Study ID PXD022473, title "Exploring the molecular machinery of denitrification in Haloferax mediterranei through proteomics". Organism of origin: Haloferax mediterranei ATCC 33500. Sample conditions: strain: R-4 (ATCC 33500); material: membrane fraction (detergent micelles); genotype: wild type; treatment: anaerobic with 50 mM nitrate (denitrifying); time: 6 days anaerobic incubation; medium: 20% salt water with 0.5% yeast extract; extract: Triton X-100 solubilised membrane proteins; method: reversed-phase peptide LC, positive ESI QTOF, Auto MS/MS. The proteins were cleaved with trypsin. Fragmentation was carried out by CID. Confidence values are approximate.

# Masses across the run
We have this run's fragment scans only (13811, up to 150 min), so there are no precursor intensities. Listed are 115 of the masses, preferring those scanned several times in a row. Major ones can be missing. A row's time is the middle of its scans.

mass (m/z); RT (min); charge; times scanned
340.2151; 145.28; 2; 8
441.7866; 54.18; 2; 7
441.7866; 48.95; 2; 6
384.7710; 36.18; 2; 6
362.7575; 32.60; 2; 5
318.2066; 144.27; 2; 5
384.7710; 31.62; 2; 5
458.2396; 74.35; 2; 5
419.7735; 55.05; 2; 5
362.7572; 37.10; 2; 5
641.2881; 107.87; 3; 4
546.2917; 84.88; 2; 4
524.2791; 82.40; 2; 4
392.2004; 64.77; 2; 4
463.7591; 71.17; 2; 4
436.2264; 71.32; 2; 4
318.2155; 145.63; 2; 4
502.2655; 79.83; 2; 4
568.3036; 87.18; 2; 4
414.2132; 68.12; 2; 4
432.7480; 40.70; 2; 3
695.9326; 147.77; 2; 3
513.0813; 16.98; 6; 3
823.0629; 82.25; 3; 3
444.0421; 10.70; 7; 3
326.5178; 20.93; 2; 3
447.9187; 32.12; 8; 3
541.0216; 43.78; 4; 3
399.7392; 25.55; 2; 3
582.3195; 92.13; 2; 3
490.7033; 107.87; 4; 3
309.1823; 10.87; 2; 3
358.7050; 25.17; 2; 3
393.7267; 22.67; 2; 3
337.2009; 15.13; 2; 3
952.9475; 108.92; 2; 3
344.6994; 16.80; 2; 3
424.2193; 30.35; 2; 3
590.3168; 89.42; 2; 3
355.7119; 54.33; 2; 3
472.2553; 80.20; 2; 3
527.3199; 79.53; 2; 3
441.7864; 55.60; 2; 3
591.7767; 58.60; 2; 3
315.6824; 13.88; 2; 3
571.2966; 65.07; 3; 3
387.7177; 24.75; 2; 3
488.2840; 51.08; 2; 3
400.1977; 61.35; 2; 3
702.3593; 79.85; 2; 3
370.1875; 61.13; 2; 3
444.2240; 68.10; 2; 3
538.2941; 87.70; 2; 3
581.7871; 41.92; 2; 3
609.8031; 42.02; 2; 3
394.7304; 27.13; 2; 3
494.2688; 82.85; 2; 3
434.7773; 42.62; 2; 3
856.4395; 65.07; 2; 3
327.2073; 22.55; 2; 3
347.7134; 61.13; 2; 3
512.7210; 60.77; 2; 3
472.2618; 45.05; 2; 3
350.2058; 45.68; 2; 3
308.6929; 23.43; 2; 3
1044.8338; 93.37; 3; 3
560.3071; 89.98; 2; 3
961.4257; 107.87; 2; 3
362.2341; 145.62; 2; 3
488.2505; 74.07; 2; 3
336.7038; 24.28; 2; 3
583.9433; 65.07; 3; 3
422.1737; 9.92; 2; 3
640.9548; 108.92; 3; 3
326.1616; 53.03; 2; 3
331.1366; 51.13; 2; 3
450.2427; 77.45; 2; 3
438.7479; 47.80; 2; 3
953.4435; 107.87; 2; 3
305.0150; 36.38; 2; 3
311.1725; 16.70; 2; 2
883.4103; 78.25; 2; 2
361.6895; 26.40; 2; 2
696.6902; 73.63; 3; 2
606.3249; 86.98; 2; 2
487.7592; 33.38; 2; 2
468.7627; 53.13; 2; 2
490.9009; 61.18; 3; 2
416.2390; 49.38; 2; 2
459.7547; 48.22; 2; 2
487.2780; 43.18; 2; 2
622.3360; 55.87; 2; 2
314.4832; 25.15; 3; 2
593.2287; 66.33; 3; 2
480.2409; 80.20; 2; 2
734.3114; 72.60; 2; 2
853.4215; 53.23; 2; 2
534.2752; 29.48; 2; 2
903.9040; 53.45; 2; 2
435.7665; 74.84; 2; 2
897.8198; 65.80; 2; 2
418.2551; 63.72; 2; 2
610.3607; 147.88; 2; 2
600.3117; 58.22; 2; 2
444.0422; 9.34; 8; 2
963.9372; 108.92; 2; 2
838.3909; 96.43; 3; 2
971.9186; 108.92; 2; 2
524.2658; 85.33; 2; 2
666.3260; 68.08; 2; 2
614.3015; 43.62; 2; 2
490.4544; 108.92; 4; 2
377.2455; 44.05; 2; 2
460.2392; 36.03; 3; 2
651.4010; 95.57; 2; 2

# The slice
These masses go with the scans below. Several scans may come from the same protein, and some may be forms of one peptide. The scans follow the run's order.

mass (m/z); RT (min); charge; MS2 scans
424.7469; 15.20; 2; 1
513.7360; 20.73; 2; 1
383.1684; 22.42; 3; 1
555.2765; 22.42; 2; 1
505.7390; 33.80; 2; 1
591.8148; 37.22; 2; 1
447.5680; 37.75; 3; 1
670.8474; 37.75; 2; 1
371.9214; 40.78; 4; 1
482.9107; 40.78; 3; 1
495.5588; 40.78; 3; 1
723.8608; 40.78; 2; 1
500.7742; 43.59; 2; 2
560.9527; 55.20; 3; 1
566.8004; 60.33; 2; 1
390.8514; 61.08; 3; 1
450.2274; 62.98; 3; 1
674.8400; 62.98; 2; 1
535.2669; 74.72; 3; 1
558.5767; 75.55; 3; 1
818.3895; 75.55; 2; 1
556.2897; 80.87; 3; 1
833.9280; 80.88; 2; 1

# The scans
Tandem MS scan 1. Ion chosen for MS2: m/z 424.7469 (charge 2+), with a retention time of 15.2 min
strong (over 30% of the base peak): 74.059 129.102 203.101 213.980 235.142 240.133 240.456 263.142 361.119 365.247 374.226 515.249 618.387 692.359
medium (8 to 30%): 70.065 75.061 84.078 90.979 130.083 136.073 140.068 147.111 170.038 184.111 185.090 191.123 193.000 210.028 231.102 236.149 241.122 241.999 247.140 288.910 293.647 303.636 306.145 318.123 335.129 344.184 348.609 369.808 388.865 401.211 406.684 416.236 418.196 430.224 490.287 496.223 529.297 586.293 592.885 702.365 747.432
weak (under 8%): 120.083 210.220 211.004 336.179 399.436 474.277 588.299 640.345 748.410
Shortlist: no peptide assigned

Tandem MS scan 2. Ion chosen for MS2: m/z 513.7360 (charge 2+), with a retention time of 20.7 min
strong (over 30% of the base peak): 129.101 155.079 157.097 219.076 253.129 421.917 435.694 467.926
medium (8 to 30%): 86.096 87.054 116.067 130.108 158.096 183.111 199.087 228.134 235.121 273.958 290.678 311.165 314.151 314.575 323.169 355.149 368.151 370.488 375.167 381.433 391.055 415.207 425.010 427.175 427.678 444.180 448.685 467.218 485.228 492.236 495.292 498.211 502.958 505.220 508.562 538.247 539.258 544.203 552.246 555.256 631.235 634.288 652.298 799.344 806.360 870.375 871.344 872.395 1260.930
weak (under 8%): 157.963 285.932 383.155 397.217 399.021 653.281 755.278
Shortlist:
- GVAM[Oxidation]NAVDHP	99%
Protein: Large ribosomal subunit protein uL2 (rpl2P, I3R7Q6)
Identified fragments:
imm. N	87.054
a2	129.101
b2	157.097
b3	228.134
y2	253.129
y3	368.151
b4	375.167
y8-NH3++	427.175
y8++	435.694
y4	467.218
y9++	485.228
precursor-NH3++	505.220
y6-H2O	634.288
y6	652.298
y7	799.344
y8	870.375

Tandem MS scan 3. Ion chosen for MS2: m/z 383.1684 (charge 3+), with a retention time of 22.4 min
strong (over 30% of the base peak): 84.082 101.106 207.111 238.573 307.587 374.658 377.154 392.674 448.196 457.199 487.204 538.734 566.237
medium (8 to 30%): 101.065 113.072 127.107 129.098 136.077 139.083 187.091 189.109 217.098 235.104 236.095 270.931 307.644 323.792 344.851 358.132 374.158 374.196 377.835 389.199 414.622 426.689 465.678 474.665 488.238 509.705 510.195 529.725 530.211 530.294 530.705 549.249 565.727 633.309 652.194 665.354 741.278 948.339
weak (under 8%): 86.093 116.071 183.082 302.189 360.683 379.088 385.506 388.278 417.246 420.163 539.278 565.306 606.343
Shortlist: no reliable match

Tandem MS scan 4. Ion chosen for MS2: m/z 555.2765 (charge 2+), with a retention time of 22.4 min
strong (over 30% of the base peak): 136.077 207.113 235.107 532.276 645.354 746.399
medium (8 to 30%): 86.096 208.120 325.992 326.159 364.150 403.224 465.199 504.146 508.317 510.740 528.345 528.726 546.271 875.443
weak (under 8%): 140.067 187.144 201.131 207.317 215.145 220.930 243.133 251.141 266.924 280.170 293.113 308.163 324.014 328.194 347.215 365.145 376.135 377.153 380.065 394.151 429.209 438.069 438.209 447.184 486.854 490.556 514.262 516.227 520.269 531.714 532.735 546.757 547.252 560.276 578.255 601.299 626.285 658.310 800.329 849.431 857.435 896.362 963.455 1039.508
Shortlist:
- AYETIEGQAK	99%
Protein: HEAT repeat domain-containing protein (HFX_1018, I3R3C6)
Identified fragments:
imm. L/I	86.096
imm. Y	136.077
a2	207.113
b2	235.107
int. IE	243.133
int. YE	293.113
y3-H2O	328.194
b3	364.150
y4	403.224
b4-H2O	447.184
b4	465.199
y5-H2O	514.262
y5	532.276
precursor-H2O++	546.271
precursor-NH3++	546.757
b5-H2O	560.276
y6	645.354
y7	746.399
y8-H2O	857.435
y8	875.443
b9	963.455

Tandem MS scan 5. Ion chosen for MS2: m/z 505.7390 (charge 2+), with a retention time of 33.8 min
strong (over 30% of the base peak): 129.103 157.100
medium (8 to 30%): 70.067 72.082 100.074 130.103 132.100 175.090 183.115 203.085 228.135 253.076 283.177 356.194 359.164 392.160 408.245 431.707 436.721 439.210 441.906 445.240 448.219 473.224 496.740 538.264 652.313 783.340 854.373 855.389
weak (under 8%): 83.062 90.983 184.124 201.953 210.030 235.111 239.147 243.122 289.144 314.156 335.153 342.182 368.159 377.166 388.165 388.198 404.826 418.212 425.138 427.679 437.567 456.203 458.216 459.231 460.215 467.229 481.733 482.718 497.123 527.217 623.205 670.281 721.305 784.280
Compared with scan 2, this peptide measures about 15.99 Da lighter. The peaks in common include scan 2's b2, b3, y3, y4 and y6. Moved by the same mass: scan 2's y7 to 783.340, y8 to 854.373.
Shortlist:
- GVAMNAVDHP	99%
Protein: Large ribosomal subunit protein uL2 (rpl2P, I3R7Q6)
Identified fragments:
imm. P	70.067
imm. V	72.082
a2	129.103
b2	157.100
int. AM-CO	175.090
int. AM	203.085
b3	228.135
y3	368.159
int. AMNA	388.165
b9-H2O++	439.210
b9++	448.219
b5-NH3	456.203
y4	467.229
b5	473.224
precursor-H2O++	496.740
y5	538.264
y6	652.313
y7	783.340
y8	854.373

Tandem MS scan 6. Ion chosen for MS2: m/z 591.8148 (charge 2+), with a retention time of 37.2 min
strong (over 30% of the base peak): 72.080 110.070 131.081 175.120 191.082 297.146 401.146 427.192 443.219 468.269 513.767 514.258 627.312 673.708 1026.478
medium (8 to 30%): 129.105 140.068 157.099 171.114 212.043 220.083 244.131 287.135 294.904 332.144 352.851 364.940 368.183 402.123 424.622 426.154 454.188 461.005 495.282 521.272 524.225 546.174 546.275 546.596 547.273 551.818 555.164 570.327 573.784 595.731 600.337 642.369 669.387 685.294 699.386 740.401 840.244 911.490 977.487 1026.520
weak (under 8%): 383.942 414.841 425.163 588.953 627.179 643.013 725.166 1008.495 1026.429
Shortlist:
- GVSAQLLSHDR	95%
Protein: Large ribosomal subunit protein uL2 (rpl2P, I3R7Q6)
Identified fragments:
imm. V	72.080
imm. H	110.070
b2	157.099
y1	175.120
b3	244.131
int. SAQ	287.135
b5	443.219
y9++	513.767
y5	627.312
b7	669.387
y6	740.401
b10	1008.495
y9	1026.520

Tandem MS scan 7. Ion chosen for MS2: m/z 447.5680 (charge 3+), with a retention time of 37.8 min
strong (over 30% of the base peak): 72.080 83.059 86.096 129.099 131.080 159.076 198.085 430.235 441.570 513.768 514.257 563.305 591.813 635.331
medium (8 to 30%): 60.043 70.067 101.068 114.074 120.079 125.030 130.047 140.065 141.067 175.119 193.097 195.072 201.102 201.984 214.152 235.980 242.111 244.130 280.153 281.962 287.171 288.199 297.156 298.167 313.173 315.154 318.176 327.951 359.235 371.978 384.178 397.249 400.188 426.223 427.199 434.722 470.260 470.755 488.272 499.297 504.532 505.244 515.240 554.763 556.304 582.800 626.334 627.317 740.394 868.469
Against scan 6, the neutral mass is about 158.07 Da heavier. Recurring here: that scan's y1, y5, y6 and y9++.
Shortlist:
- ASGVSAQLLSHDR	99%
Protein: Large ribosomal subunit protein uL2 (rpl2P, I3R7Q6)
Identified fragments:
imm. S	60.043
imm. V	72.080
imm. L/I	86.096
a2	131.080
b2-H2O	141.067
b2	159.076
y1	175.119
b3-H2O	198.085
int. SGV	244.130
b4-H2O	297.156
y7-NH3++	426.223
y3	427.199
precursor-H2O+++	441.570
y8++	470.260
y9++	513.768
y10++	563.305
y11-H2O++	582.800
y11++	591.813
y12-H2O++	626.334
y5	627.317
y12++	635.331
y6	740.394
y7	868.469

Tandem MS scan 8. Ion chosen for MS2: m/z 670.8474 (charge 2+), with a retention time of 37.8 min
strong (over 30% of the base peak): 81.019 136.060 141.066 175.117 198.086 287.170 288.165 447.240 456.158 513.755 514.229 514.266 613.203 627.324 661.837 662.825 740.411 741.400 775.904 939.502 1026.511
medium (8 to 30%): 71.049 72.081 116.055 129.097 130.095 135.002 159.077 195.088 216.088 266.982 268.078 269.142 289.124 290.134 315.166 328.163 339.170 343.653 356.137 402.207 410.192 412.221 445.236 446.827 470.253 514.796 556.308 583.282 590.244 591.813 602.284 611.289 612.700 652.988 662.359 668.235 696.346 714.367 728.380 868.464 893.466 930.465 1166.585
The same neutral mass as scan 7, at another charge and at about the same time. The peaks in common include that scan's b2, y1, y5, y6, y7, y8++ and y11++.
Shortlist:
- ASGVSAQLLSHDR	99%
Protein: Large ribosomal subunit protein uL2 (rpl2P, I3R7Q6)
Identified fragments:
imm. V	72.081
b2-H2O	141.066
b2	159.077
y1	175.117
b3-H2O	198.086
a4	287.170
b4	315.166
y8++	470.253
y4	514.229
b7-H2O	583.282
y11++	591.813
y5	627.324
precursor-H2O++	661.837
b8	714.367
y6	740.411
y7	868.464
y8	939.502
b12	1166.585

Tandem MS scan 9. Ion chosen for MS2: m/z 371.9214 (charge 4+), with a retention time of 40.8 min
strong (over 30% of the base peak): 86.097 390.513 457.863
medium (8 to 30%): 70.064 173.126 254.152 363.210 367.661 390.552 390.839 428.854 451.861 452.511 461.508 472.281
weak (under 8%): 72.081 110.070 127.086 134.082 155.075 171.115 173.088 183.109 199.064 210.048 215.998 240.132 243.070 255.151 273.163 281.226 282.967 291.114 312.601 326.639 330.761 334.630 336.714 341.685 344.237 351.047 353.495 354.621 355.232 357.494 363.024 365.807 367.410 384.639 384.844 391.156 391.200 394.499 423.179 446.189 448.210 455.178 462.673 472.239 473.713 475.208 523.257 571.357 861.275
Shortlist: no confident match

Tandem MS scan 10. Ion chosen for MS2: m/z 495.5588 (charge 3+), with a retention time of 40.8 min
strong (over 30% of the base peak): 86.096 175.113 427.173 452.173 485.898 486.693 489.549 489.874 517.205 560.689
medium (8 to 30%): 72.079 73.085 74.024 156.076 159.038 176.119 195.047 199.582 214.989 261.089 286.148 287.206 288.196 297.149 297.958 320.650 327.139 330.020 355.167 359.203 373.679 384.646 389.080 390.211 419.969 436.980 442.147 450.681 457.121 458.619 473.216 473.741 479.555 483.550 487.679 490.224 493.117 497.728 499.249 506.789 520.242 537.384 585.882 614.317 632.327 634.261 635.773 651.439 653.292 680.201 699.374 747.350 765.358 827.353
Shortlist: no confident match

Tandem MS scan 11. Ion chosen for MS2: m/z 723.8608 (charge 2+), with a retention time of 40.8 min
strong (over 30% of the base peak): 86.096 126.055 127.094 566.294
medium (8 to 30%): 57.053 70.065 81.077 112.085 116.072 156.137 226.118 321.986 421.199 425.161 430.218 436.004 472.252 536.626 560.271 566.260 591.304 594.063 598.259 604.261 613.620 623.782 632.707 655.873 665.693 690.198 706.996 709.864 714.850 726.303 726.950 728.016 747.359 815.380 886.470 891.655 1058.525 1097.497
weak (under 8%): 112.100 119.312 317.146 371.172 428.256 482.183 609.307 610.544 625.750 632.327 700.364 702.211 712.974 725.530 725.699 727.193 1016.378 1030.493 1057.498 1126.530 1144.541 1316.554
Shortlist:
- LSDLRDDLESQR	90%
Protein: HEAT repeat domain-containing protein (HFX_1018, I3R3C6)
Identified fragments:
imm. L/I	86.096
imm. R-NH3	112.085
int. SDLR	472.252
y9++	566.294
y5	632.327
b6	700.364
precursor-H2O++	714.850
y6	747.359
b7	815.380
b9	1057.498
b10-H2O	1126.530
b10	1144.541

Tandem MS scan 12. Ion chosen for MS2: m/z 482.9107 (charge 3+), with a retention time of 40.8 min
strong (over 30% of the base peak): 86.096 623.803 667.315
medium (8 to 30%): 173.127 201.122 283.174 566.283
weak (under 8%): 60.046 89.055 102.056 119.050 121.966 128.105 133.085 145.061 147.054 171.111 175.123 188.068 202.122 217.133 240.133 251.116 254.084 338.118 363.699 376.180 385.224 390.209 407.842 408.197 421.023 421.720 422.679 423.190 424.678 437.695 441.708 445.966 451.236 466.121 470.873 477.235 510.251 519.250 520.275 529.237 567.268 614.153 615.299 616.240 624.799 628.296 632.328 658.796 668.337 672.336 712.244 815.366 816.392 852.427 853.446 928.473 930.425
Shortlist:
- LSDLRDDLESQR	99%
Protein: HEAT repeat domain-containing protein (HFX_1018, I3R3C6)
Identified fragments:
imm. L/I	86.096
a2	173.127
b2	201.122
y3	390.209
b7++	408.197
y7-NH3++	423.190
precursor-NH3+++	477.235
y4	519.250
y9++	566.283
y5-NH3	615.299
y10++	623.803
b11-NH3++	628.296
y5	632.328
y11-NH3++	658.796
y11++	667.315
b8	928.473

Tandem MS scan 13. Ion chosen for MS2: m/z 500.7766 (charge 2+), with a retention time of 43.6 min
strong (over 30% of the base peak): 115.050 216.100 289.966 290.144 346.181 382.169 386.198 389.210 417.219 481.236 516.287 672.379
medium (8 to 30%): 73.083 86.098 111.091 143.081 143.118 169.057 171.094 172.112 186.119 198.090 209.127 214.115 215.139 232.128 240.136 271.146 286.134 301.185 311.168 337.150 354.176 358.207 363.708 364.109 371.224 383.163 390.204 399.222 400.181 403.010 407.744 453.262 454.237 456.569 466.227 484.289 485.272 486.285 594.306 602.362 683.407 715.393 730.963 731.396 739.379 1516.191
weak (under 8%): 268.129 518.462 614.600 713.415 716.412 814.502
Shortlist:
- [Carbamyl]-ATIGVVAGGGR	90%
Protein: Large ribosomal subunit protein uL2 (rpl2P, I3R7Q6)
Identified fragments:
imm. L/I	86.098
b1	115.050
b2-H2O	198.090
b2	216.100
a3	301.185
b3-H2O	311.168
y4	346.181
a4	358.207
b4	386.198
y5	417.219
b5	485.272
y6	516.287
y8	672.379

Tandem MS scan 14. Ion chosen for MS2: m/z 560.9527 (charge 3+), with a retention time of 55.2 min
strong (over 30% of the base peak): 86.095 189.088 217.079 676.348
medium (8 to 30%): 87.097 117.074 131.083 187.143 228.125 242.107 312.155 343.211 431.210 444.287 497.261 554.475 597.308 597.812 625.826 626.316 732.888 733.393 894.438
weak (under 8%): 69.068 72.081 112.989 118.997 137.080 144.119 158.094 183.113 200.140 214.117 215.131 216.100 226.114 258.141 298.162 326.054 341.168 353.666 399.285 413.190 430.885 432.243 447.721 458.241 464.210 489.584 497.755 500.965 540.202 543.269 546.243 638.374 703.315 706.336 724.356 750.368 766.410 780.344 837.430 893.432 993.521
Shortlist:
- DTITGTVVGIEHDPAR	99%
Protein: Large ribosomal subunit protein uL2 (rpl2P, I3R7Q6)
Identified fragments:
imm. V	72.081
imm. L/I	86.095
imm. L/I isotope	87.097
y1-NH3	158.094
a2	189.088
b2	217.079
b3-H2O	312.155
y3	343.211
y6-H2O++	353.666
b4	431.210
y8++	447.721
y4	458.241
y9++	497.261
y11++	597.308
y11++ isotope	597.812
y12++	625.826
y13++	676.348
y6-H2O	706.336
y14++	732.888
y14++ isotope	733.393
y7	837.430
y8	894.438
y9	993.521

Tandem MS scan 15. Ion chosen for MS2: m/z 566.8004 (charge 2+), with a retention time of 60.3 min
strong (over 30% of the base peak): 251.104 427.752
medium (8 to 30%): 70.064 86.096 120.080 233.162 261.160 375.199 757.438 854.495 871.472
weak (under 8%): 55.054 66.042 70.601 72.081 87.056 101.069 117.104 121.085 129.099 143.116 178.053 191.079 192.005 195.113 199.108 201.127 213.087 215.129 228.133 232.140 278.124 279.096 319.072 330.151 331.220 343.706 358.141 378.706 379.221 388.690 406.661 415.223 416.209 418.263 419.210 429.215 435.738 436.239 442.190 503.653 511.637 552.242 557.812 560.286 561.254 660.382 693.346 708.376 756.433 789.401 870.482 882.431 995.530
Shortlist:
- DYPPELSALK	70%
Protein: HEAT repeat domain-containing protein (HFX_1018, I3R3C6), if the peptide is right
Identified fragments:
imm. P	70.064
imm. L/I	86.096
int. PP	195.113
a2	251.104
b2	279.096
b3-H2O	358.141
y7++	379.221
y4	418.263
y8++	427.752
y6	660.382
y7	757.438
y8	854.495

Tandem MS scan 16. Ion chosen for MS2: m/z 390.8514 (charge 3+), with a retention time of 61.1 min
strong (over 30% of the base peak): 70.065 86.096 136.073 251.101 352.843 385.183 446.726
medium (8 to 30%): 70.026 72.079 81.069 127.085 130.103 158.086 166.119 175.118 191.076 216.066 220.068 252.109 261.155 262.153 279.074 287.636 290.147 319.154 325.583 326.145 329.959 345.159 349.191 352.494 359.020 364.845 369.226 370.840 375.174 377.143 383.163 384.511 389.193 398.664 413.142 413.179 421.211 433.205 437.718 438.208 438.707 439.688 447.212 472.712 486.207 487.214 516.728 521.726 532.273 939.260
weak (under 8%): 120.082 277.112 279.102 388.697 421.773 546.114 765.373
Shortlist: none found

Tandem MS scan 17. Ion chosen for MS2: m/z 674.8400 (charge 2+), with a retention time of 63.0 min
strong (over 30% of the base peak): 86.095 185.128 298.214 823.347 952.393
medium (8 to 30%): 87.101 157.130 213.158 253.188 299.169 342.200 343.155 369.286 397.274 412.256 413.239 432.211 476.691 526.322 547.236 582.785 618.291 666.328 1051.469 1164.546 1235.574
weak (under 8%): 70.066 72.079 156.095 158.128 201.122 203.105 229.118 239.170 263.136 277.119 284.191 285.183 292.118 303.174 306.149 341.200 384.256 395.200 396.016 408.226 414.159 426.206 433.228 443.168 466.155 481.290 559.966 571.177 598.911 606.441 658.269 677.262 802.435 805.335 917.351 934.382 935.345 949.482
Shortlist:
- IALVEFEDEQR	99%
Protein: Large ribosomal subunit protein uL2 (rpl2P, I3R7Q6)
Identified fragments:
imm. V	72.079
imm. L/I	86.095
a2	157.130
b2	185.128
int. VE-CO	201.122
int. LV	213.158
int. VE	229.118
int. EF	277.119
b3	298.214
y2	303.174
int. LVE	342.200
a4	369.286
b4	397.274
int. ALVE	413.239
y3	432.211
b5	526.322
y4	547.236
y9++	582.785
y10++	618.291
y5-H2O	658.269
precursor-NH3++	666.328
b7	802.435
y6-H2O	805.335
y6	823.347
y7-H2O	934.382
y7	952.393
y8	1051.469
y9	1164.546
y10	1235.574

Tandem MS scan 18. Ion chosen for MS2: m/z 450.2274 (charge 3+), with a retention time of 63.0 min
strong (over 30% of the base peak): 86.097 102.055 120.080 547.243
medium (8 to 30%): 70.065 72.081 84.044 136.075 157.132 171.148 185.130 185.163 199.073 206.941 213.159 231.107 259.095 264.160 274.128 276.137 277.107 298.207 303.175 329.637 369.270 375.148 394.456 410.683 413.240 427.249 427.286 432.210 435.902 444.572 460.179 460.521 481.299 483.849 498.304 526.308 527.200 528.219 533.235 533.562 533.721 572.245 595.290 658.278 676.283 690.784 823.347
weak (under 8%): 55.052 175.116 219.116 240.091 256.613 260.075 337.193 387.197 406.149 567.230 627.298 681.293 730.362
The same neutral mass as scan 17, in a different charge state and at about the same time. Recurring here: scan 17's b2, b3, y2, y3, y4 and y6.
Shortlist:
- IALVEFEDEQR	99%
Protein: Large ribosomal subunit protein uL2 (rpl2P, I3R7Q6)
Identified fragments:
imm. V	72.081
imm. E-H2O	84.044
imm. L/I	86.097
imm. E	102.055
imm. F	120.080
a2	157.132
y1	175.116
b2	185.130
y4++	274.128
b3	298.207
y2	303.175
y5-H2O++	329.637
y3	432.210
b5	526.308
y4	547.243
y5-H2O	658.278
y5	676.283
y6	823.347

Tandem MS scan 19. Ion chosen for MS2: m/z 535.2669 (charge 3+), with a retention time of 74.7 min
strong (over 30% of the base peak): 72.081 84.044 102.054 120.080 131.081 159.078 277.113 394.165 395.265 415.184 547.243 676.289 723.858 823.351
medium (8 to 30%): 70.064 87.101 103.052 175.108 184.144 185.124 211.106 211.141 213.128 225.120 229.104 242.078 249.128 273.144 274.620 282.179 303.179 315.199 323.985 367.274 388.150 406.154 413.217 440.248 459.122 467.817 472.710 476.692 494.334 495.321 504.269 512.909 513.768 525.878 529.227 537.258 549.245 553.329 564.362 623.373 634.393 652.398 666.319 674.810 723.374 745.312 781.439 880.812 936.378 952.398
Relative to scan 17, this peptide measures about 255.11 Da heavier. Recurring here: scan 17's y2, y4, y6 and y7. Shifted by that mass: that scan's b2 to 440.248 (b5 here), b3 to 553.329 (b6 here), b4 to 652.398 (b7 here), b5 to 781.439 (b8 here).
Shortlist:
- SAPIALVEFEDEQR	99%
Protein: Large ribosomal subunit protein uL2 (rpl2P, I3R7Q6)
Identified fragments:
imm. P	70.064
imm. V	72.081
imm. E-H2O	84.044
imm. E	102.054
imm. F	120.080
a2	131.081
b2	159.078
int. API	282.179
y2	303.179
int. PIAL	395.265
b5	440.248
int. PIALV	494.334
y4-H2O	529.227
y4	547.243
b6	553.329
int. PIALVE	623.373
b7-H2O	634.393
b7	652.398
y11-NH3++	666.319
y5	676.289
y12++	723.374
b8	781.439
y6	823.351
y7	952.398

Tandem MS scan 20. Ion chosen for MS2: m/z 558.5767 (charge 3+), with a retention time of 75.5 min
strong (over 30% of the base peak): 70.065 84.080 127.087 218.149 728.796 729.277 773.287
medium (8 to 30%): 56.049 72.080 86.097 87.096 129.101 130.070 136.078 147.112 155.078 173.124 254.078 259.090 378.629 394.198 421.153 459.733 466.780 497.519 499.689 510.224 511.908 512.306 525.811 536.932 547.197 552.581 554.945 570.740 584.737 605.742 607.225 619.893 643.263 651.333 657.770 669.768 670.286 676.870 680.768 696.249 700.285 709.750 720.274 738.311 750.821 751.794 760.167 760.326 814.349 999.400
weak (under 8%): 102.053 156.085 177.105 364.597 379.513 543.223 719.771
Shortlist:
- GPYAEEAIETLEDAK plus a calcium ion in place of two protons (+37.947 Da), site not determined	25%
Protein: HEAT repeat domain-containing protein (HFX_1018, I3R3C6), if the peptide is right
Identified fragments:
imm. P	70.065
imm. K-NH3	84.080
imm. L/I	86.097
a2	127.087
y1-H2O	129.101
imm. Y	136.078
y1	147.112
y2	218.149
y7-H2O++	394.198
precursor-H2O+++	552.581
y12-NH3++	670.286
y13++	760.326

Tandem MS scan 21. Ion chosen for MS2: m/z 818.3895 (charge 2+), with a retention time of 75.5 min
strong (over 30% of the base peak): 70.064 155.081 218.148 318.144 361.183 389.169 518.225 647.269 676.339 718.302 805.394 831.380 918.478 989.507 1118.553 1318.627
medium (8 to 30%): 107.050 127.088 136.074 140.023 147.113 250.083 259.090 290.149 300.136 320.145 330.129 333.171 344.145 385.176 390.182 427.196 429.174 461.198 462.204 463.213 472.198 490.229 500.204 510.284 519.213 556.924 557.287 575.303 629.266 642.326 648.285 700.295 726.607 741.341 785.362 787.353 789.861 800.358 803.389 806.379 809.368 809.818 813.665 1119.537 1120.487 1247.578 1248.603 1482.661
Shortlist:
- GPYAEEAIETLEDAK	99%
Protein: HEAT repeat domain-containing protein (HFX_1018, I3R3C6)
Identified fragments:
imm. P	70.064
a2	127.088
imm. Y	136.074
y1	147.113
b2	155.081
y2	218.148
int. EE	259.090
a3	290.149
b3-H2O	300.136
b3	318.144
int. AEE	330.129
y3	333.171
int. PYAE	461.198
a5	490.229
b5	518.225
y5-H2O	557.287
y5	575.303
b6-H2O	629.266
b6	647.269
y6	676.339
b7-H2O	700.295
b7	718.302
y13++	741.341
a8	803.389
y7	805.394
b8	831.380
y8	918.478
y9	989.507
y10	1118.553
y11	1247.578
y12	1318.627

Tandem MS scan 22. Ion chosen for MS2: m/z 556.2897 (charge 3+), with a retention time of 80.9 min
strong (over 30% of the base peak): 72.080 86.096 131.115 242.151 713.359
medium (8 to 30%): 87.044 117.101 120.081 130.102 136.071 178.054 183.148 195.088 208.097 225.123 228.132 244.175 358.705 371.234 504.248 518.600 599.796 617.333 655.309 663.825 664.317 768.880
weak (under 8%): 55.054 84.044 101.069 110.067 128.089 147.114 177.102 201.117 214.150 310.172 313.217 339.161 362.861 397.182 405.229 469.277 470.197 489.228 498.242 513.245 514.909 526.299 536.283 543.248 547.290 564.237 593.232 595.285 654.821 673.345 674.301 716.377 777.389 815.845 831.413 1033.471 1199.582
Shortlist:
- LQVQGFYDVLGHYK	99%
Protein: HEAT repeat domain-containing protein (HFX_1018, I3R3C6)
Identified fragments:
imm. V	72.080
imm. Q-NH3	84.044
imm. L/I	86.096
imm. Q	101.069
imm. F	120.081
y1	147.114
int. GH	195.088
b2-NH3	225.123
int. QV	228.132
b2	242.151
y2	310.172
y6++	358.705
b4	469.277
y4	504.248
b5	526.299
y10++	599.796
y5	617.333
y11-H2O++	654.821
y11-NH3++	655.309
y11++	663.825
y12++	713.359
y13-NH3++	768.880
y13++	777.389

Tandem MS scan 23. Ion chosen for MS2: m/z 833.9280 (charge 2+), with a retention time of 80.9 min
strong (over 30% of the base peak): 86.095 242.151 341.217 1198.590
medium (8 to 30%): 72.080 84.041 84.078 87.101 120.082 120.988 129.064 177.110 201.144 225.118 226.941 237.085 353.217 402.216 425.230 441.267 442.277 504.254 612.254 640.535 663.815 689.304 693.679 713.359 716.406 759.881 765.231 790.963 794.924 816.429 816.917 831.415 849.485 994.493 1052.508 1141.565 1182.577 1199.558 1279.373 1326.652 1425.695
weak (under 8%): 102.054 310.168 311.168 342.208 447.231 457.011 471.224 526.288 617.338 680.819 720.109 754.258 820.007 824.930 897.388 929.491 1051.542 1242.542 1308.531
The same neutral mass as scan 22, in a different charge state and at about the same time. Shared peaks include scan 22's b2, b5, y4, y5, y11++ and y12++.
Shortlist:
- LQVQGFYDVLGHYK	99%
Protein: HEAT repeat domain-containing protein (HFX_1018, I3R3C6)
Identified fragments:
imm. V	72.080
imm. L/I	86.095
imm. F	120.082
b2	242.151
b3	341.217
y3	447.231
y4	504.254
b5	526.288
y5	617.338
y11++	663.815
y12++	713.359
y6	716.406
precursor-H2O++	824.930
y8	994.493
y9	1141.565
y10	1198.590
y11	1326.652
y12	1425.695

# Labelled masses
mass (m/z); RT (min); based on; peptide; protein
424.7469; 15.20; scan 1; unassigned; -
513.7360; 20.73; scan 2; GVAM[Oxidation]NAVDHP; rpl2P
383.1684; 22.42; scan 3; unassigned; -
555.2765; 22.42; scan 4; AYETIEGQAK; HEAT repeat domain-containing protein (I3R3C6)
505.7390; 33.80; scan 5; GVAMNAVDHP; rpl2P
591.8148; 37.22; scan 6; GVSAQLLSHDR; rpl2P
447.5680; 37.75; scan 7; ASGVSAQLLSHDR; rpl2P
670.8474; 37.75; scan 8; ASGVSAQLLSHDR; rpl2P
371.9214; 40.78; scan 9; unassigned; -
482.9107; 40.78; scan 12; LSDLRDDLESQR; HEAT repeat domain-containing protein (I3R3C6)
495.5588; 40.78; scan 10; unassigned; -
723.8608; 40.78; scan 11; LSDLRDDLESQR; HEAT repeat domain-containing protein (I3R3C6)
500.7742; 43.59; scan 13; [Carbamyl]-ATIGVVAGGGR; rpl2P
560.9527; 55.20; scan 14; DTITGTVVGIEHDPAR; rpl2P
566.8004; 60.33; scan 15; DYPPELSALK (uncertain); HEAT repeat domain-containing protein (I3R3C6), if the peptide is right
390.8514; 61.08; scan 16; unassigned; -
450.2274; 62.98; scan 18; IALVEFEDEQR; rpl2P
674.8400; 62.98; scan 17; IALVEFEDEQR; rpl2P
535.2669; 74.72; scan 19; SAPIALVEFEDEQR; rpl2P
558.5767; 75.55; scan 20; GPYAEEAIETLEDAK with a calcium ion in place of two protons (+37.947 Da) (unlocalised) (only a guess); HEAT repeat domain-containing protein (I3R3C6), if the peptide is right
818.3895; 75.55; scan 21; GPYAEEAIETLEDAK; HEAT repeat domain-containing protein (I3R3C6)
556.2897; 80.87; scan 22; LQVQGFYDVLGHYK; HEAT repeat domain-containing protein (I3R3C6)
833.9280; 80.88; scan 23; LQVQGFYDVLGHYK; HEAT repeat domain-containing protein (I3R3C6)

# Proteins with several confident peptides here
- Scans 2, 5, 6, 7, 8, 13, 14, 17, 18 and 19: 7 peptides of Large ribosomal subunit protein uL2 (rpl2P, I3R7Q6). These scans cover residues 37-66, 121-133, 154-164 and 191-200 of its 241 residues.
- Scans 4, 11, 12, 21, 22 and 23: 4 peptides of HEAT repeat domain-containing protein (HFX_1018, I3R3C6). These scans cover residues 74-100, 199-212 and 261-270 of its 420 residues. Scans 15 and 20 may belong here too.